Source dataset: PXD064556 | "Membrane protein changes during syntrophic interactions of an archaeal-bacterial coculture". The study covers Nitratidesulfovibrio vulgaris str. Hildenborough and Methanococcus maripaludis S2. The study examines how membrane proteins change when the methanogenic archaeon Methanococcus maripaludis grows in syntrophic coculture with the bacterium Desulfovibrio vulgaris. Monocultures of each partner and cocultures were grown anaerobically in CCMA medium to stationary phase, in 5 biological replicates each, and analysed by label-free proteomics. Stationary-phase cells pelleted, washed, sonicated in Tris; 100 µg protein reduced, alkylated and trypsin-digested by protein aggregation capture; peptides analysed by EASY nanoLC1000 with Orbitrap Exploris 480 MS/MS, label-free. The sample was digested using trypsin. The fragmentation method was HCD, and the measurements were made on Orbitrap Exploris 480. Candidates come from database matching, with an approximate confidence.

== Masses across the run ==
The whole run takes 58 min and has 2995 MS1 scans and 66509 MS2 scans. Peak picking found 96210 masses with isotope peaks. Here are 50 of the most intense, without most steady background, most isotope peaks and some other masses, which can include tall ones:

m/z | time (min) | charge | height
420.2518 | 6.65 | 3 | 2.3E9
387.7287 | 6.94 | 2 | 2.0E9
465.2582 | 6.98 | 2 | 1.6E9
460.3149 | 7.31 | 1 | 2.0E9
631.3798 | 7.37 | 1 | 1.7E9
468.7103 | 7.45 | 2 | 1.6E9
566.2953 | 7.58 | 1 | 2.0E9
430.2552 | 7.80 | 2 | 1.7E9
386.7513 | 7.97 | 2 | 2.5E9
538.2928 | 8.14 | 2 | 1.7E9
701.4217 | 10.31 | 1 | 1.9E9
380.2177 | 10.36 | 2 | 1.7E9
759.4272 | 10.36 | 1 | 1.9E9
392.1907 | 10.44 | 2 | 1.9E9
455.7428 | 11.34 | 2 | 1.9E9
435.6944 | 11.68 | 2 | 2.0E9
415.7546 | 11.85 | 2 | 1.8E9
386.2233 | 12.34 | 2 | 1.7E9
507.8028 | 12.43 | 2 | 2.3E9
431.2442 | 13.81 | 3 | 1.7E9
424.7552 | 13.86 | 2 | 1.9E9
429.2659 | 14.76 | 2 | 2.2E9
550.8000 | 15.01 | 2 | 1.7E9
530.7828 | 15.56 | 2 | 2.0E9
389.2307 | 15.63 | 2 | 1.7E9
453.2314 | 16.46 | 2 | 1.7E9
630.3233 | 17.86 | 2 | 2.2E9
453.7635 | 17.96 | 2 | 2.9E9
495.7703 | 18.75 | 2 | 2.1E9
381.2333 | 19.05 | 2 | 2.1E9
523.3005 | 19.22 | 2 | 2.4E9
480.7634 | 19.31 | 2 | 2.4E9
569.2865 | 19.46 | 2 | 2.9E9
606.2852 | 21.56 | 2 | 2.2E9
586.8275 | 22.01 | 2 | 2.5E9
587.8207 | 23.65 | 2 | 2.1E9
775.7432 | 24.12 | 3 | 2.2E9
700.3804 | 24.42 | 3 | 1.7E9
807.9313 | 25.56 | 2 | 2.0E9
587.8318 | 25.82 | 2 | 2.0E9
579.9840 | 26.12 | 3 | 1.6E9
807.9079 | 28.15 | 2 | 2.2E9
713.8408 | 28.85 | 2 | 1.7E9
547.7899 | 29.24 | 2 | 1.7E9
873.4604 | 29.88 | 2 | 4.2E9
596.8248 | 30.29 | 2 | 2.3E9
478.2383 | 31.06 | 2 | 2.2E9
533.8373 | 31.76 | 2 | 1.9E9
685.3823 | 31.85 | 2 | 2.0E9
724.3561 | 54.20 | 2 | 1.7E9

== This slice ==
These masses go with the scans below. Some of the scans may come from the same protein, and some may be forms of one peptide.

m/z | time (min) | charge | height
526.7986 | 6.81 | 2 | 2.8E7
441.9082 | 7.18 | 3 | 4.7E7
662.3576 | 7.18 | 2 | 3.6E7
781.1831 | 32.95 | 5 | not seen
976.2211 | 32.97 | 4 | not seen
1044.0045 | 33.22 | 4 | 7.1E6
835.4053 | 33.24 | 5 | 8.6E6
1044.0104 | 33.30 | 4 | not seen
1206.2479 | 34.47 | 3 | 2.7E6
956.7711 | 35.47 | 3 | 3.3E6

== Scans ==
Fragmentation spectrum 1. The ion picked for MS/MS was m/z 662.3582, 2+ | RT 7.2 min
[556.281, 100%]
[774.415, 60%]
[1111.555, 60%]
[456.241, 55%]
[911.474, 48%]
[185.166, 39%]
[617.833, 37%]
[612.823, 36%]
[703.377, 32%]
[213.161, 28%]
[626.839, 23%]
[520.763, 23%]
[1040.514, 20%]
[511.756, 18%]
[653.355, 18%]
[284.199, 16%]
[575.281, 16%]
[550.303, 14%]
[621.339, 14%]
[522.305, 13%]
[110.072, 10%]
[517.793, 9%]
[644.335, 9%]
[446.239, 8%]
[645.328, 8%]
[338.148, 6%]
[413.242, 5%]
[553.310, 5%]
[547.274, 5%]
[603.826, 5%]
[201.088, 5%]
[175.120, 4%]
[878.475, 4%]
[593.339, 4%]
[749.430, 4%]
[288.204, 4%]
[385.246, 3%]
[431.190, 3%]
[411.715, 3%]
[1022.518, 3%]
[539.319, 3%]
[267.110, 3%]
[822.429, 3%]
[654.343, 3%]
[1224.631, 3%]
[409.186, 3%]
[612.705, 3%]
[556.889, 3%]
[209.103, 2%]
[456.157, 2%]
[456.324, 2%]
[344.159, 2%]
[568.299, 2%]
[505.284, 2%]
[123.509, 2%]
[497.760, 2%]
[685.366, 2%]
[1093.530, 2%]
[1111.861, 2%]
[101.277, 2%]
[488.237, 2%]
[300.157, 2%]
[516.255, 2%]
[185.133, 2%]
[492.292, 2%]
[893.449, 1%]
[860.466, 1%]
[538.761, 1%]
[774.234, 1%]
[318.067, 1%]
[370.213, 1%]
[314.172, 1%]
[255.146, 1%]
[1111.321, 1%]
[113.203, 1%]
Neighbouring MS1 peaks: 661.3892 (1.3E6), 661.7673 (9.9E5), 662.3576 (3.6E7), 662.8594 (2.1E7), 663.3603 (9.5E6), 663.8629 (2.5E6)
Peak annotations: 446.239: y4 | 575.281: y5 | 703.377: y6 | 774.415: y7 | 911.474: y8 | 456.241: y8++ | 1040.514: y9 | 520.763: y9++ | 1111.555: y10 | 556.281: y10++ | 1224.631: y11 | 612.823: y11++ | 213.161: b2 | 284.199: b3 | 413.242: b4 | 550.303: b5 | 621.339: b6 | 749.430: b7 | 878.475: b8 | 517.793: b9++ | 553.310: b10++ | 617.833: b11++ | 201.088: y2-H2O | 685.366: y6-H2O | 511.756: y9-H2O++ | 547.274: y10-H2O++ | 860.466: b8-H2O | 185.166: a2 | 385.246: a4 | 522.305: a5 | 593.339: a6 | 653.355: parent-H2O++ | 209.103: int. HA | 267.110: int. EH | 314.172: int. IAE | 338.148: int. AEH | 409.186: int. AEHA | 110.072: imm H
Peptide: VIAEHAKERAEA (prob. 0.99)
From: Elongation factor G (DVU_0881, Q72DP8, Nitratidesulfovibrio vulgaris)

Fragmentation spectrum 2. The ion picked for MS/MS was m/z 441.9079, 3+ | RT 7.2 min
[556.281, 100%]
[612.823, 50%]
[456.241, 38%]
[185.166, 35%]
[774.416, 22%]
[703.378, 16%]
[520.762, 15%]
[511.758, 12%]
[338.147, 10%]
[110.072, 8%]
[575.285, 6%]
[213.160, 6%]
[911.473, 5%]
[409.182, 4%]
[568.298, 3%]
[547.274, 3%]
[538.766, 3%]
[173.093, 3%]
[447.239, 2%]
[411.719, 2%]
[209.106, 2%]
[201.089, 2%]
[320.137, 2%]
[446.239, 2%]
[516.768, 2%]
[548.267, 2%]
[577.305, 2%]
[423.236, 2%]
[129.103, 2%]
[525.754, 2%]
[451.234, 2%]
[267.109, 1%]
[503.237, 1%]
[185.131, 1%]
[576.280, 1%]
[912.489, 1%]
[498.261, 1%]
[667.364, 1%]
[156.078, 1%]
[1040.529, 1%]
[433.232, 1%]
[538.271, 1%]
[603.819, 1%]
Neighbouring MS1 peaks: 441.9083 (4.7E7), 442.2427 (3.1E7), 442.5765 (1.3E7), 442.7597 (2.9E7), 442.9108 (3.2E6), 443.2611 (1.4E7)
Same neutral mass as scan 1, in a different charge state and at about the same time. The peaks in common include scan 1's y5, y6, y7, y8, y8++, y9++, y10++ and y11++.
Peak annotations: 446.239: y4 | 575.285: y5 | 703.378: y6 | 774.416: y7 | 911.473: y8 | 456.241: y8++ | 520.762: y9++ | 556.281: y10++ | 612.823: y11++ | 213.160: b2 | 201.089: y2-H2O | 447.239: y8-H2O++ | 511.758: y9-H2O++ | 547.274: y10-H2O++ | 603.819: y11-H2O++ | 185.166: a2 | 185.131: int. IA | 209.106: int. HA | 267.109: int. EH | 320.137: int. AEH-H2O | 338.147: int. AEH | 409.182: int. AEHA | 451.234: int. IAEH | 110.072: imm H
Peptide: VIAEHAKERAEA (prob. 0.99)
From: Elongation factor G (DVU_0881, Q72DP8, Nitratidesulfovibrio vulgaris)

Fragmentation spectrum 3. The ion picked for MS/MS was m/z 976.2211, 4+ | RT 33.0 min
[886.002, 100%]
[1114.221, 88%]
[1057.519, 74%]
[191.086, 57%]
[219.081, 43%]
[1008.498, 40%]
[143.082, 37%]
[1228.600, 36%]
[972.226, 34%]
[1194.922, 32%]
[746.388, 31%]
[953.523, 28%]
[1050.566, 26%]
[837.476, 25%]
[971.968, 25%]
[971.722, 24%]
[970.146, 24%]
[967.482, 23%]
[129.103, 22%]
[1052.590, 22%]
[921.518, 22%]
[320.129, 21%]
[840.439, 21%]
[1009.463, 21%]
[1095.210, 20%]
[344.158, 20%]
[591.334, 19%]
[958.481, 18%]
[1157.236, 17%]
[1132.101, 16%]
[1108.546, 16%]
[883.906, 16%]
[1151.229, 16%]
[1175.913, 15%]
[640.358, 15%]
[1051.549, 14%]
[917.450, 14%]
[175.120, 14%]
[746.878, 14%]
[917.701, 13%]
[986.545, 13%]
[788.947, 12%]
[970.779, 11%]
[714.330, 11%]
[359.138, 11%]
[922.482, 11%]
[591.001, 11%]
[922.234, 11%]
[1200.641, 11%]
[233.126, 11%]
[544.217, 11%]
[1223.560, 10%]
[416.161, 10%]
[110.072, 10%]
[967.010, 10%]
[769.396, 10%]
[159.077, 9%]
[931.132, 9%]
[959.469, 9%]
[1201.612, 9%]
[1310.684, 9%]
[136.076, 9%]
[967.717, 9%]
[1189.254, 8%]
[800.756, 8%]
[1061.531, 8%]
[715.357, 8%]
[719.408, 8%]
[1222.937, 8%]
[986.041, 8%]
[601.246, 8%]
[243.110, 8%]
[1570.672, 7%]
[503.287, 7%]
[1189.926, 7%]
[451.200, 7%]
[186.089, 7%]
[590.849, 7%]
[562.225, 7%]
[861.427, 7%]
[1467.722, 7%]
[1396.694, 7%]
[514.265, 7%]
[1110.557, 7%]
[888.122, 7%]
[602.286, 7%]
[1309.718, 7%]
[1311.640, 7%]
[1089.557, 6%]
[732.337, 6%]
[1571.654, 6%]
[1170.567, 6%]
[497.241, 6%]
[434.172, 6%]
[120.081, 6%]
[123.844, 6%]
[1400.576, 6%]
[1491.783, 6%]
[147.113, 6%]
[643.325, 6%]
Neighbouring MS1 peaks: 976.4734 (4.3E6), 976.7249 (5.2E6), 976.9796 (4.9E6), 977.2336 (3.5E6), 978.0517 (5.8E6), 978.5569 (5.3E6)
Peak annotations: 175.120: y1 | 640.358: y5 | 769.396: y6 | 840.439: y7 | 953.523: y8 | 1052.590: y9 | 590.849: y10++ | 1309.718: y11 | 788.947: y14++ | 837.476: y15++ | 886.002: y16++ | 591.001: y16+++ | 921.518: y17++ | 986.041: y18++ | 1050.566: y19++ | 1132.101: y20++ | 1200.641: y21++ | 800.756: y21+++ | 888.122: y23+++ | 931.132: y24+++ | 1008.498: y26+++ | 1057.519: y27+++ | 1095.210: y28+++ | 1114.221: y29+++ | 1175.913: y31+++ | 1194.922: y32+++ | 1228.600: y33+++ | 219.081: b2 | 320.129: b3 | 434.172: b5 | 562.225: b6 | 732.337: b8 | 359.138: b4-H2O | 416.161: b5-H2O | 544.217: b6-H2O | 601.246: b7-H2O | 714.330: b8-H2O | 191.086: a2 | 971.722: parent-H2O++++ | 971.968: parent-NH3++++ | 159.077: int. TG | 186.089: int. GQ | 243.110: int. GGQ | 344.158: int. TGGQ | 110.072: imm H | 120.081: imm F | 136.076: imm Y | 591.334: y16+++ 13C | 972.226: parent-NH3++++ 13C | 986.545: y18++ 13C
Peptide: SMTGGQGLFTMEFDHYEEAPPPVAEKVIAEHAKER (prob. 0.99)
From: Elongation factor G (DVU_0881, Q72DP8, Nitratidesulfovibrio vulgaris)

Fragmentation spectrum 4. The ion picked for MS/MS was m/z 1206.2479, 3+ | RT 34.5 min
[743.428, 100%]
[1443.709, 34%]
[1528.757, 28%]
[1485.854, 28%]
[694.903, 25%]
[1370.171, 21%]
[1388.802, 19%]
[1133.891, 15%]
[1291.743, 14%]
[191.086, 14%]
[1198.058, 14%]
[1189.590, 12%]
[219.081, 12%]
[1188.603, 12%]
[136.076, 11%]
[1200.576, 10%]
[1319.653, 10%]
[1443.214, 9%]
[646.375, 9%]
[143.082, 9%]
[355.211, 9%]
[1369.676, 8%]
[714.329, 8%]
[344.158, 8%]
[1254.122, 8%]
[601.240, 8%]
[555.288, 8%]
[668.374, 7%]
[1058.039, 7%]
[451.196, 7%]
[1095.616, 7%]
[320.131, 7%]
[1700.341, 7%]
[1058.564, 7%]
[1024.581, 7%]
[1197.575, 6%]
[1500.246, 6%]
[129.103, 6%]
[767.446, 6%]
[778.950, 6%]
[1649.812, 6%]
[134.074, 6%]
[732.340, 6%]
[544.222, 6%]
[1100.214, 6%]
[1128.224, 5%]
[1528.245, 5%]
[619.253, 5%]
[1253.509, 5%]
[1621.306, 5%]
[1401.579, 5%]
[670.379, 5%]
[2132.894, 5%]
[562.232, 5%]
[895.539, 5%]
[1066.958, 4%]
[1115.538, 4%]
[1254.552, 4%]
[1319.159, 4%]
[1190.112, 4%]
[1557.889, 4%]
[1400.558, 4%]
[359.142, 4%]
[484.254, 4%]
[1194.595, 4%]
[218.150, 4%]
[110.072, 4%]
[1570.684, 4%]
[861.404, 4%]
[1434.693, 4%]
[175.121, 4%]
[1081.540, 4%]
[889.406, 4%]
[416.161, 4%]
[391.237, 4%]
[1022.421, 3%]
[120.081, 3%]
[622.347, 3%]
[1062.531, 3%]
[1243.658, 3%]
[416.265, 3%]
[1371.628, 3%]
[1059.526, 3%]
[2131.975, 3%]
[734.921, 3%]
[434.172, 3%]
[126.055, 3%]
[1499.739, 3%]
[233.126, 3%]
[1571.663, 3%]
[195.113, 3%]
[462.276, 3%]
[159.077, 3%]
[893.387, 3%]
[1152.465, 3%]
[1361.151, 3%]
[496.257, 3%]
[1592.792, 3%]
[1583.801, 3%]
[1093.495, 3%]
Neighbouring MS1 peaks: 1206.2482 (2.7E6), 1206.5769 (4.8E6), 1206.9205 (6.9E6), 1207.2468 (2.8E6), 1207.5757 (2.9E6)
Relative to scan 3, the neutral mass is about 285.13 Da lighter. The peaks in common include that scan's b2, b3, b5, b6 and b8. Shifted by that mass, divided by the ion's charge: that scan's y6 to 484.254 (y4 here), y8 to 668.374 (y6 here), y9 to 767.446 (y7 here), y11 to 1024.581 (y9 here), y14++ to 646.375 (y12++ here).
Peak annotations: 218.150: y2 | 355.211: y3 | 484.254: y4 | 555.288: y5 | 668.374: y6 | 767.446: y7 | 895.539: y8 | 1024.581: y9 | 1095.616: y10 | 1291.743: y12 | 646.375: y12++ | 1388.802: y13 | 694.903: y13++ | 1485.854: y14 | 743.428: y14++ | 778.950: y15++ | 1058.039: y19++ | 1319.159: y23++ | 1369.676: y24++ | 1443.214: y25++ | 1499.739: y26++ | 1528.245: y27++ | 219.081: b2 | 320.131: b3 | 434.172: b5 | 562.232: b6 | 619.253: b7 | 732.340: b8 | 129.103: y1-H2O | 734.921: y14-NH3++ | 1361.151: y24-NH3++ | 1434.693: y25-NH3++ | 359.142: b4-H2O | 416.161: b5-H2O | 544.222: b6-H2O | 601.240: b7-H2O | 714.329: b8-H2O | 861.404: b9-H2O | 1093.495: b11-H2O | 1022.421: b18-NH3++ | 191.086: a2 | 1200.576: parent-NH3+++ | 159.077: int. TG | 195.113: int. PP | 344.158: int. TGGQ | 391.237: int. PPPV | 462.276: int. PPPVA | 110.072: imm H | 120.081: imm F | 136.076: imm Y | 1319.653: y23++ 13C | 1370.171: y24++ 13C | 1500.246: y26++ 13C
Peptide: SMTGGQGLFTMEFDHYEEAPPPVAEKVIAEHAK (prob. 0.99)
From: Elongation factor G (DVU_0881, Q72DP8, Nitratidesulfovibrio vulgaris)

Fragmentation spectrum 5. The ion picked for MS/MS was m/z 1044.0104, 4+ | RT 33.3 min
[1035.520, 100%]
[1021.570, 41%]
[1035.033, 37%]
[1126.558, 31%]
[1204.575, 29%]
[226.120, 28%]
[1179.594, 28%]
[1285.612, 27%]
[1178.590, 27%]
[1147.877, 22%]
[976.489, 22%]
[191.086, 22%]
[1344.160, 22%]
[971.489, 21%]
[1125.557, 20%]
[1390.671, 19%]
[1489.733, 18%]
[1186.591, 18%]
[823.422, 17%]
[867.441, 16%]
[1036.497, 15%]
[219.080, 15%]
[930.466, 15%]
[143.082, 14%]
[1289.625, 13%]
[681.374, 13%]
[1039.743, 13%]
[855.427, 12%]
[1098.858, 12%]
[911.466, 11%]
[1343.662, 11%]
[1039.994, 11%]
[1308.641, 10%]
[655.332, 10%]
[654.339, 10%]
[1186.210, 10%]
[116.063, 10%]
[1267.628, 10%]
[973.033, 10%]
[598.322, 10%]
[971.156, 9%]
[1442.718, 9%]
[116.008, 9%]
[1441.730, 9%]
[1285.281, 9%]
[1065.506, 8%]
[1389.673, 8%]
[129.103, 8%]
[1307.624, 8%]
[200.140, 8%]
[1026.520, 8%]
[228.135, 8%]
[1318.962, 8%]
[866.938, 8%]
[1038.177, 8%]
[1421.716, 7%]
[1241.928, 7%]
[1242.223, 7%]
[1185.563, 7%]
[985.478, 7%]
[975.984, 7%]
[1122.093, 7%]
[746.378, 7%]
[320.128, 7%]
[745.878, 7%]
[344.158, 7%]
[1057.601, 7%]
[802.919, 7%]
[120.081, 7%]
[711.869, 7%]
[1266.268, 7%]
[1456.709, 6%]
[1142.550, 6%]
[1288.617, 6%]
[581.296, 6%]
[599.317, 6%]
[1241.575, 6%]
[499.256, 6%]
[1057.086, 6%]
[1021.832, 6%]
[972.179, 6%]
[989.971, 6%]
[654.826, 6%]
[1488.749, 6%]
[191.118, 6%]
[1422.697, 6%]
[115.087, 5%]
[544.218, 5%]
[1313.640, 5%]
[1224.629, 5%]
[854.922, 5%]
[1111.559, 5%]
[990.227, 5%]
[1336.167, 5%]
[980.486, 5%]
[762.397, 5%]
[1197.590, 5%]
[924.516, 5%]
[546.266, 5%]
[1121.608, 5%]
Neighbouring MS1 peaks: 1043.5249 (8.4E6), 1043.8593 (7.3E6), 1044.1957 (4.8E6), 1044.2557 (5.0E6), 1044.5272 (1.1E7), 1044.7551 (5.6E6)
Compared with scan 3, the neutral mass is about 271.16 Da heavier. The peaks in common include scan 3's b2 and b3. Moved by the same mass, divided by the ion's charge: scan 3's y14++ to 924.516 (y17++ here), y15++ to 973.033 (y18++ here), y16++ to 1021.570 (y19++ here), y16+++ to 681.374 (y19+++ here), y17++ to 1057.086 (y20++ here).
Peak annotations: 911.466: y8 | 1111.559: y10 | 1224.629: y11 | 924.516: y17++ | 973.033: y18++ | 1021.570: y19++ | 681.374: y19+++ | 1057.086: y20++ | 1121.608: y21++ | 1267.628: y23++ | 1336.167: y24++ | 1098.858: y29+++ | 1147.877: y30+++ | 1185.563: y31+++ | 1204.575: y32+++ | 1266.268: y34+++ | 1285.281: y35+++ | 219.080: b2 | 320.128: b3 | 1318.962: b36+++ | 544.218: b6-H2O | 191.086: a2 | 1039.743: parent-NH3++++ | 344.158: int. TGGQ | 120.081: imm F | 1039.994: parent-NH3++++ 13C | 1285.612: y35+++ 13C
Peptide: SMTGGQGLFTMEFDHYEEAPPPVAEKVIAEHAKERAEA (prob. 0.90)
From: Elongation factor G (DVU_0881, Q72DP8, Nitratidesulfovibrio vulgaris)

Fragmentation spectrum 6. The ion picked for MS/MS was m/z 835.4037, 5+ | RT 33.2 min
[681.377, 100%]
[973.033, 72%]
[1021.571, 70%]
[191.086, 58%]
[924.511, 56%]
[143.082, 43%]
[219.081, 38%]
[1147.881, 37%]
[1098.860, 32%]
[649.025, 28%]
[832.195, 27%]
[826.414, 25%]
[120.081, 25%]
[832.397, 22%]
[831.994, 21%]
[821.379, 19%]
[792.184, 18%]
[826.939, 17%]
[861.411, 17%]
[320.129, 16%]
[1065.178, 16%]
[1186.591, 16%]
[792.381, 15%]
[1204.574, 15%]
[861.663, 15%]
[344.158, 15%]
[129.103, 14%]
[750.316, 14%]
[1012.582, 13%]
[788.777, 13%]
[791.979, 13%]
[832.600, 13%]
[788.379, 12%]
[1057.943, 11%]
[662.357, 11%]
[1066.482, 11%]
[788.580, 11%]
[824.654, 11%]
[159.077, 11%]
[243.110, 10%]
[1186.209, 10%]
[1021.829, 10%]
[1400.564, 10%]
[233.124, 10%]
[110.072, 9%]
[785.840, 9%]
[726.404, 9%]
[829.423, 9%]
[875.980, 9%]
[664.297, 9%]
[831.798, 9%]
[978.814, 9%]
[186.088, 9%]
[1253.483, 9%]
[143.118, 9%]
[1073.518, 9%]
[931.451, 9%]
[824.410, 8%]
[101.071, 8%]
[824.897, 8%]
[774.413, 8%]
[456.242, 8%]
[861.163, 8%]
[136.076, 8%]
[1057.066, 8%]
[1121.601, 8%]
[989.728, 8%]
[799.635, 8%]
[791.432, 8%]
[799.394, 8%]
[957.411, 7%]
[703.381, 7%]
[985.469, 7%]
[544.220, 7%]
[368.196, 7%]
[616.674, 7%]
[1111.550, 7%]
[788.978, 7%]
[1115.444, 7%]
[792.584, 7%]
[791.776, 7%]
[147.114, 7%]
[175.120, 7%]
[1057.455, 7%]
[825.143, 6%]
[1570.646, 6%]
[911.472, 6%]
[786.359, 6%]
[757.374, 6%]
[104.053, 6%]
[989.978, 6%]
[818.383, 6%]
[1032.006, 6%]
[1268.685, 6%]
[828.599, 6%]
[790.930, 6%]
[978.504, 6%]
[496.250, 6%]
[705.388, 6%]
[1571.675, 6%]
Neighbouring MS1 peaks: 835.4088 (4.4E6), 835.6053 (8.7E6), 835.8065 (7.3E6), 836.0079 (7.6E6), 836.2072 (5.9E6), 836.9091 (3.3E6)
Same neutral mass as scan 5, at another charge and at about the same time. The peaks in common include scan 5's y17++, y18++, y19++, y19+++, y20++, y21++, y29+++ and y30+++.
Peak annotations: 703.381: y6 | 774.413: y7 | 911.472: y8 | 456.242: y8++ | 1111.550: y10 | 662.357: y12++ | 726.404: y13++ | 790.930: y14++ | 875.980: y16++ | 924.511: y17++ | 616.674: y17+++ | 973.033: y18++ | 649.025: y18+++ | 1021.571: y19++ | 681.377: y19+++ | 1057.066: y20++ | 1121.601: y21++ | 978.504: y26+++ | 1065.178: y28+++ | 1098.860: y29+++ | 1147.881: y30+++ | 219.081: b2 | 320.129: b3 | 544.220: b6-H2O | 957.411: b17-H2O++ | 1057.455: b19-H2O++ | 1057.943: b19-NH3++ | 191.086: a2 | 831.798: parent-H2O^5 | 831.994: parent-NH3^5 | 159.077: int. TG | 186.088: int. GQ | 243.110: int. GGQ | 344.158: int. TGGQ | 101.071: imm Q | 104.053: imm M | 110.072: imm H | 120.081: imm F | 136.076: imm Y | 791.432: y14++ 13C | 832.195: parent-NH3^5 13C | 832.397: parent-NH3^5 13C2 | 832.600: parent-NH3^5 13C3
Peptide: SMTGGQGLFTMEFDHYEEAPPPVAEKVIAEHAKERAEA (prob. 0.99)
From: Elongation factor G (DVU_0881, Q72DP8, Nitratidesulfovibrio vulgaris)

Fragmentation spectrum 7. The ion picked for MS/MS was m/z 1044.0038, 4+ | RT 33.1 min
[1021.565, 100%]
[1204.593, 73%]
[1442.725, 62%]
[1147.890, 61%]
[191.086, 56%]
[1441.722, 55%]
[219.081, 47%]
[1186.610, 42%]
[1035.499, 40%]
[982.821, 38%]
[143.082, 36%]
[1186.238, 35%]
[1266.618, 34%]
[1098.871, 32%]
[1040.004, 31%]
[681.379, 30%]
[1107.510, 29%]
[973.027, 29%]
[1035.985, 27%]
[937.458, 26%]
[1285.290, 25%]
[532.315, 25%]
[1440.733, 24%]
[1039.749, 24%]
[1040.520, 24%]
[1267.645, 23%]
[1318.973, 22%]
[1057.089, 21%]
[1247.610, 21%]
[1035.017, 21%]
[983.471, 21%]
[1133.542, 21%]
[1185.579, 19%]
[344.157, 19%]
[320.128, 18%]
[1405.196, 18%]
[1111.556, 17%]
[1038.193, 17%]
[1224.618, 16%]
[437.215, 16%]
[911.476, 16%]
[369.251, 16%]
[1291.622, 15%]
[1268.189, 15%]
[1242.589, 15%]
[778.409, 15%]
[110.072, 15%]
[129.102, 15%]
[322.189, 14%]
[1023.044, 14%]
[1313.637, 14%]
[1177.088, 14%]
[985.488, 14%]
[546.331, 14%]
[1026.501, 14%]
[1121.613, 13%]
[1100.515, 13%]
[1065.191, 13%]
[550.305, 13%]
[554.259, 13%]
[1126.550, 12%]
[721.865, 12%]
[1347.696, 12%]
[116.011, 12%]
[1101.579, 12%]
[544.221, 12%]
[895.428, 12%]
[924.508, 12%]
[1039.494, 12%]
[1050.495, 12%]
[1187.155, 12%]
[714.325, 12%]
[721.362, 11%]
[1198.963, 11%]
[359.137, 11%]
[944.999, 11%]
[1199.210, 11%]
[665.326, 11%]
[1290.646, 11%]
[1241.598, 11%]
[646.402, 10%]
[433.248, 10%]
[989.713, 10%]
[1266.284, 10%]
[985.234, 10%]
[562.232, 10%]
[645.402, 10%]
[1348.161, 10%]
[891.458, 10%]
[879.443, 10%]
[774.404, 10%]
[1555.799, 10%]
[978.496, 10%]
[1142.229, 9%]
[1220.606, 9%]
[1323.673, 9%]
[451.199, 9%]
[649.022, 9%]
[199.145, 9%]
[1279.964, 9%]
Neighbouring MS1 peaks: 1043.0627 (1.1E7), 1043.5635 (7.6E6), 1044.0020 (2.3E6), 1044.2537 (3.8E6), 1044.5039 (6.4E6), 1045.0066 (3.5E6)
The same neutral mass as scan 6, at another charge and at about the same time. The peaks in common include that scan's y19++, y19+++, y20++, y21++, y26+++, y28+++, y29+++ and y30+++.
Peak annotations: 774.404: y7 | 911.476: y8 | 1040.520: y9 | 1111.556: y10 | 1224.618: y11 | 924.508: y17++ | 973.027: y18++ | 649.022: y18+++ | 1021.565: y19++ | 681.379: y19+++ | 1057.089: y20++ | 1121.613: y21++ | 1267.645: y23++ | 978.496: y26+++ | 1065.191: y28+++ | 1098.871: y29+++ | 1147.890: y30+++ | 1185.579: y31+++ | 1204.593: y32+++ | 1266.284: y34+++ | 1285.290: y35+++ | 219.081: b2 | 320.128: b3 | 562.232: b6 | 1318.973: b36+++ | 359.137: b4-H2O | 544.221: b6-H2O | 714.325: b8-H2O | 191.086: a2 | 1039.494: parent-H2O++++ | 1039.749: parent-NH3++++ | 344.157: int. TGGQ | 110.072: imm H | 1040.004: parent-NH3++++ 13C | 1266.618: y34+++ 13C
Peptide: SMTGGQGLFTMEFDHYEEAPPPVAEKVIAEHAKERAEA (prob. 0.99)
From: Elongation factor G (DVU_0881, Q72DP8, Nitratidesulfovibrio vulgaris)

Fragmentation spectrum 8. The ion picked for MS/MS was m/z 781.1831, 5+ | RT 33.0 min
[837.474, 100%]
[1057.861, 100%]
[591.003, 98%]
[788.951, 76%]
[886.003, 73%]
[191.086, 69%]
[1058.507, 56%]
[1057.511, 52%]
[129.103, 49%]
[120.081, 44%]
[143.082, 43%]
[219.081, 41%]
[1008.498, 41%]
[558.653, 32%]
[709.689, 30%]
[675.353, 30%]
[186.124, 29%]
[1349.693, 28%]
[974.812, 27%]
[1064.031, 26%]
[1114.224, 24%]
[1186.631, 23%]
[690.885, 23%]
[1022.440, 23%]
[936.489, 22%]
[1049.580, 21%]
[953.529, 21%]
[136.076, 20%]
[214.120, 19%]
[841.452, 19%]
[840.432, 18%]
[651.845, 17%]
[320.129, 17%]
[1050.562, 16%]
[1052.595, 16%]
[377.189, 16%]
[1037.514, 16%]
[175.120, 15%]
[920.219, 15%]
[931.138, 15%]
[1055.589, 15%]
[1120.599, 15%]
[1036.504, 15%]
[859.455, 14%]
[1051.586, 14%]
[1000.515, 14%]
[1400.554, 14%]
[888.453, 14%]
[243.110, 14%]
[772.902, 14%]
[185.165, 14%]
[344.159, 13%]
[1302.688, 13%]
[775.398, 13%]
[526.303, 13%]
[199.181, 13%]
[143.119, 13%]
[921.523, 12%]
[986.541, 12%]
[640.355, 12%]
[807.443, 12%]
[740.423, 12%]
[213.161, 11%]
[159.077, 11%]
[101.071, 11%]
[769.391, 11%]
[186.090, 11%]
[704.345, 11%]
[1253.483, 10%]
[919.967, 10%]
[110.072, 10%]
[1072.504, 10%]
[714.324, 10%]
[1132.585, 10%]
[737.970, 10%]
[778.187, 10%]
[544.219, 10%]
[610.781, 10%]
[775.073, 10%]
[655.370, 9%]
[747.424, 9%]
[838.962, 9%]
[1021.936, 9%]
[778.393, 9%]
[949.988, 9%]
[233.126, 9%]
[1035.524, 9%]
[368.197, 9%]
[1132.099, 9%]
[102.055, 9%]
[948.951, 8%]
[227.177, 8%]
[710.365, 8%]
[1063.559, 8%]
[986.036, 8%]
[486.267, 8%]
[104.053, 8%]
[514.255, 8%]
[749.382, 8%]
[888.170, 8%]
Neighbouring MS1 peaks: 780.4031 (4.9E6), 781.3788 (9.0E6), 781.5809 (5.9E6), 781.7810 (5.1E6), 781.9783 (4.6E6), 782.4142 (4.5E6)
Same neutral mass as scan 3, in a different charge state and at about the same time. Shared peaks include scan 3's y17++, y18++, y19++, y20++, y24+++, y26+++, y27+++ and y29+++.
Peak annotations: 175.120: y1 | 640.355: y5 | 214.120: y5+++ | 769.391: y6 | 840.432: y7 | 953.529: y8 | 1052.595: y9 | 655.370: y11++ | 690.885: y12++ | 740.423: y13++ | 788.951: y14++ | 526.303: y14+++ | 837.474: y15++ | 558.653: y15+++ | 886.003: y16++ | 591.003: y16+++ | 921.523: y17++ | 986.036: y18++ | 1050.562: y19++ | 1132.099: y20++ | 931.138: y24+++ | 974.812: y25+++ | 1008.498: y26+++ | 1057.511: y27+++ | 1114.224: y29+++ | 219.081: b2 | 320.129: b3 | 486.267: y4-NH3 | 936.489: y8-NH3 | 544.219: b6-H2O | 714.324: b8-H2O | 1021.936: b18-H2O++ | 191.086: a2 | 159.077: int. TG | 185.165: int. VI-CO | 186.090: int. GQ | 213.161: int. VI | 243.110: int. GGQ | 344.159: int. TGGQ | 101.071: imm Q | 102.055: imm E | 104.053: imm M | 110.072: imm H | 120.081: imm F | 136.076: imm Y | 986.541: y18++ 13C
Peptide: SMTGGQGLFTMEFDHYEEAPPPVAEKVIAEHAKER (prob. 0.99)
From: Elongation factor G (DVU_0881, Q72DP8, Nitratidesulfovibrio vulgaris)

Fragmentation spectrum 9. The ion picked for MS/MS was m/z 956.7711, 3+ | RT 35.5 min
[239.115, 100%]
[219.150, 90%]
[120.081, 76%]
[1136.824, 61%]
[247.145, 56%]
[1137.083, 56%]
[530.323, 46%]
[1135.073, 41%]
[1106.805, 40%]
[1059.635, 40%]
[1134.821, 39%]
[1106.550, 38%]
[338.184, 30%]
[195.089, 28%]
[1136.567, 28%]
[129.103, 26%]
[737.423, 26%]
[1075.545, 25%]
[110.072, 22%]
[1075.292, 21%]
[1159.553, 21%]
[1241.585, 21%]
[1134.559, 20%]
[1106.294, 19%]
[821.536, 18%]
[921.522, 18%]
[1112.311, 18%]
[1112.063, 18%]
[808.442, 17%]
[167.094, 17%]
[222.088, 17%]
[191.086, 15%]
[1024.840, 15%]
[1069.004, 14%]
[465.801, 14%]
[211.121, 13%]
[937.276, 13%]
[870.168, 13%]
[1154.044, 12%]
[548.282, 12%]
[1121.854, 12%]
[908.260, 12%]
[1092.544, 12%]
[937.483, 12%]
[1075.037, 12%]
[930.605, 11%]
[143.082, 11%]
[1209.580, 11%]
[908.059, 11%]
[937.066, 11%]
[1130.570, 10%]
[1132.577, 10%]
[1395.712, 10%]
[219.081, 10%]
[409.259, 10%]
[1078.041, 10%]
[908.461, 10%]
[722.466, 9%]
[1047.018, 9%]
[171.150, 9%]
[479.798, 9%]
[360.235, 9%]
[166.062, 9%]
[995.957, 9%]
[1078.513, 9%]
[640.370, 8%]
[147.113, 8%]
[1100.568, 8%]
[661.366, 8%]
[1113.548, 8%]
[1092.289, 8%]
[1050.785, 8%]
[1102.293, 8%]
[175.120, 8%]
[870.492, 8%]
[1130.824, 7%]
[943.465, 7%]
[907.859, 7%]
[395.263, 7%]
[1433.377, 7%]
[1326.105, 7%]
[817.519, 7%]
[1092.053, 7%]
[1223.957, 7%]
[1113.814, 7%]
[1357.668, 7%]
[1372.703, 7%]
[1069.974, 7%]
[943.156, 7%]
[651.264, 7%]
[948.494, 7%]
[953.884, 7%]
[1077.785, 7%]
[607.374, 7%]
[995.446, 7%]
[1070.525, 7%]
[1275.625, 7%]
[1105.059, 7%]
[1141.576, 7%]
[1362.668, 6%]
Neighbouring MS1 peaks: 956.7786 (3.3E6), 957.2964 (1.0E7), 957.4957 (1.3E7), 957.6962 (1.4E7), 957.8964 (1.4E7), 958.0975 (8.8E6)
Compared with scan 4, the neutral mass is about 748.43 Da lighter. The peaks in common include that scan's b2. Shifted by that mass, divided by the ion's charge: that scan's y8 to 147.113 (y1 here), y13 to 640.370 (y6 here), y14 to 737.423 (y7 here), y24++ to 995.446 (y17++ here), y27++ to 1154.044 (y20++ here).
Peak annotations: 147.113: y1 | 640.370: y6 | 737.423: y7 | 995.446: y17++ | 1154.044: y20++ | 219.081: b2 | 129.103: y1-H2O | 191.086: a2 | 110.072: imm H | 120.081: imm F
Peptide: SMTGGQGLFTMEFDHYEEAPPPVAEK (prob. 0.90)
From: Elongation factor G (DVU_0881, Q72DP8, Nitratidesulfovibrio vulgaris)

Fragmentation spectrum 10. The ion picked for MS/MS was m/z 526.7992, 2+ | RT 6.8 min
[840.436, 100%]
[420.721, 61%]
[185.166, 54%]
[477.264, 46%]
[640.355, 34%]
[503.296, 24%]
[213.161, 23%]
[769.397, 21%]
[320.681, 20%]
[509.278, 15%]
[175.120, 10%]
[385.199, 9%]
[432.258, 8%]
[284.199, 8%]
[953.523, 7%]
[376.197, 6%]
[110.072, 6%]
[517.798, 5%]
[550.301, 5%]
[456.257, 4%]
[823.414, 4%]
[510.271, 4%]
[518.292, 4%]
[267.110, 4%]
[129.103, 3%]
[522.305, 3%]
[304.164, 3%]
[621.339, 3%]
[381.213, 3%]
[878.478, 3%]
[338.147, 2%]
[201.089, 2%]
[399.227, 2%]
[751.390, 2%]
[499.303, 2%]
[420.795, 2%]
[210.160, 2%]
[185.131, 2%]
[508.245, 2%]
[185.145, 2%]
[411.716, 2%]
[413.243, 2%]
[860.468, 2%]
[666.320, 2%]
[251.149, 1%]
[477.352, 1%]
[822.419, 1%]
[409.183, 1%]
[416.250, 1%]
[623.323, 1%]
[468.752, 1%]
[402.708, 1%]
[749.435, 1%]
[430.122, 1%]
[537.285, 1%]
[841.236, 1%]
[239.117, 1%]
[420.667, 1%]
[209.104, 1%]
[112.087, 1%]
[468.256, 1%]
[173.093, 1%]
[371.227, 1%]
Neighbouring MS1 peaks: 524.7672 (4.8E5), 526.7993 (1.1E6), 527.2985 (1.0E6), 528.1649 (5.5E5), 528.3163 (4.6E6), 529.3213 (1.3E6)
Compared with scan 1, the neutral mass is about 271.12 Da lighter. Shared peaks include that scan's b2, b3, b4, b5, b6, b7 and b8. Moved by the same mass: that scan's y4 to 175.120 (y1 here), y5 to 304.164 (y2 here), y6 to 432.258 (y3 here), y7 to 503.296 (y4 here), y8 to 640.355 (y5 here).
Peak annotations: 175.120: y1 | 304.164: y2 | 432.258: y3 | 503.296: y4 | 640.355: y5 | 320.681: y5++ | 769.397: y6 | 385.199: y6++ | 840.436: y7 | 420.721: y7++ | 953.523: y8 | 477.264: y8++ | 213.161: b2 | 284.199: b3 | 413.243: b4 | 550.301: b5 | 621.339: b6 | 749.435: b7 | 878.478: b8 | 623.323: y5-NH3 | 751.390: y6-H2O | 376.197: y6-H2O++ | 822.419: y7-H2O | 823.414: y7-NH3 | 411.716: y7-H2O++ | 468.256: y8-H2O++ | 468.752: y8-NH3++ | 860.468: b8-H2O | 185.166: a2 | 522.305: a5 | 517.798: parent-H2O++ | 173.093: int. AE-CO | 201.089: int. AE | 209.104: int. HA | 239.117: int. EH-CO | 267.110: int. EH | 338.147: int. AEH | 409.183: int. AEHA | 110.072: imm H | 112.087: imm R-NH3
Peptide: VIAEHAKER (prob. 0.99)
From: Elongation factor G (DVU_0881, Q72DP8, Nitratidesulfovibrio vulgaris)

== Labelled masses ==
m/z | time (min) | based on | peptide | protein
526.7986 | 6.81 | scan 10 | VIAEHAKER | Elongation factor G (Q72DP8)
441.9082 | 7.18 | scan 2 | VIAEHAKERAEA | Elongation factor G (Q72DP8)
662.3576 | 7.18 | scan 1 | VIAEHAKERAEA | Elongation factor G (Q72DP8)
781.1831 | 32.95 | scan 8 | SMTGGQGLFTMEFDHYEEAPPPVAEKVIAEHAKER | Elongation factor G (Q72DP8)
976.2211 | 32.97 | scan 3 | SMTGGQGLFTMEFDHYEEAPPPVAEKVIAEHAKER | Elongation factor G (Q72DP8)
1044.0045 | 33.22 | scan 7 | SMTGGQGLFTMEFDHYEEAPPPVAEKVIAEHAKERAEA | Elongation factor G (Q72DP8)
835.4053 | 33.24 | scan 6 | SMTGGQGLFTMEFDHYEEAPPPVAEKVIAEHAKERAEA | Elongation factor G (Q72DP8)
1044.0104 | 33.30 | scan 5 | SMTGGQGLFTMEFDHYEEAPPPVAEKVIAEHAKERAEA | Elongation factor G (Q72DP8)
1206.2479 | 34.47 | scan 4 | SMTGGQGLFTMEFDHYEEAPPPVAEKVIAEHAK | Elongation factor G (Q72DP8)
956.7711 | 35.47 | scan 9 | SMTGGQGLFTMEFDHYEEAPPPVAEK | Elongation factor G (Q72DP8)

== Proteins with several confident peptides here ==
- Scans 1, 2, 3, 4, 5, 6, 7, 8, 9 and 10: 6 peptides of Elongation factor G (DVU_0881, Q72DP8, Nitratidesulfovibrio vulgaris). These scans cover residues 651-688 of its 688 residues.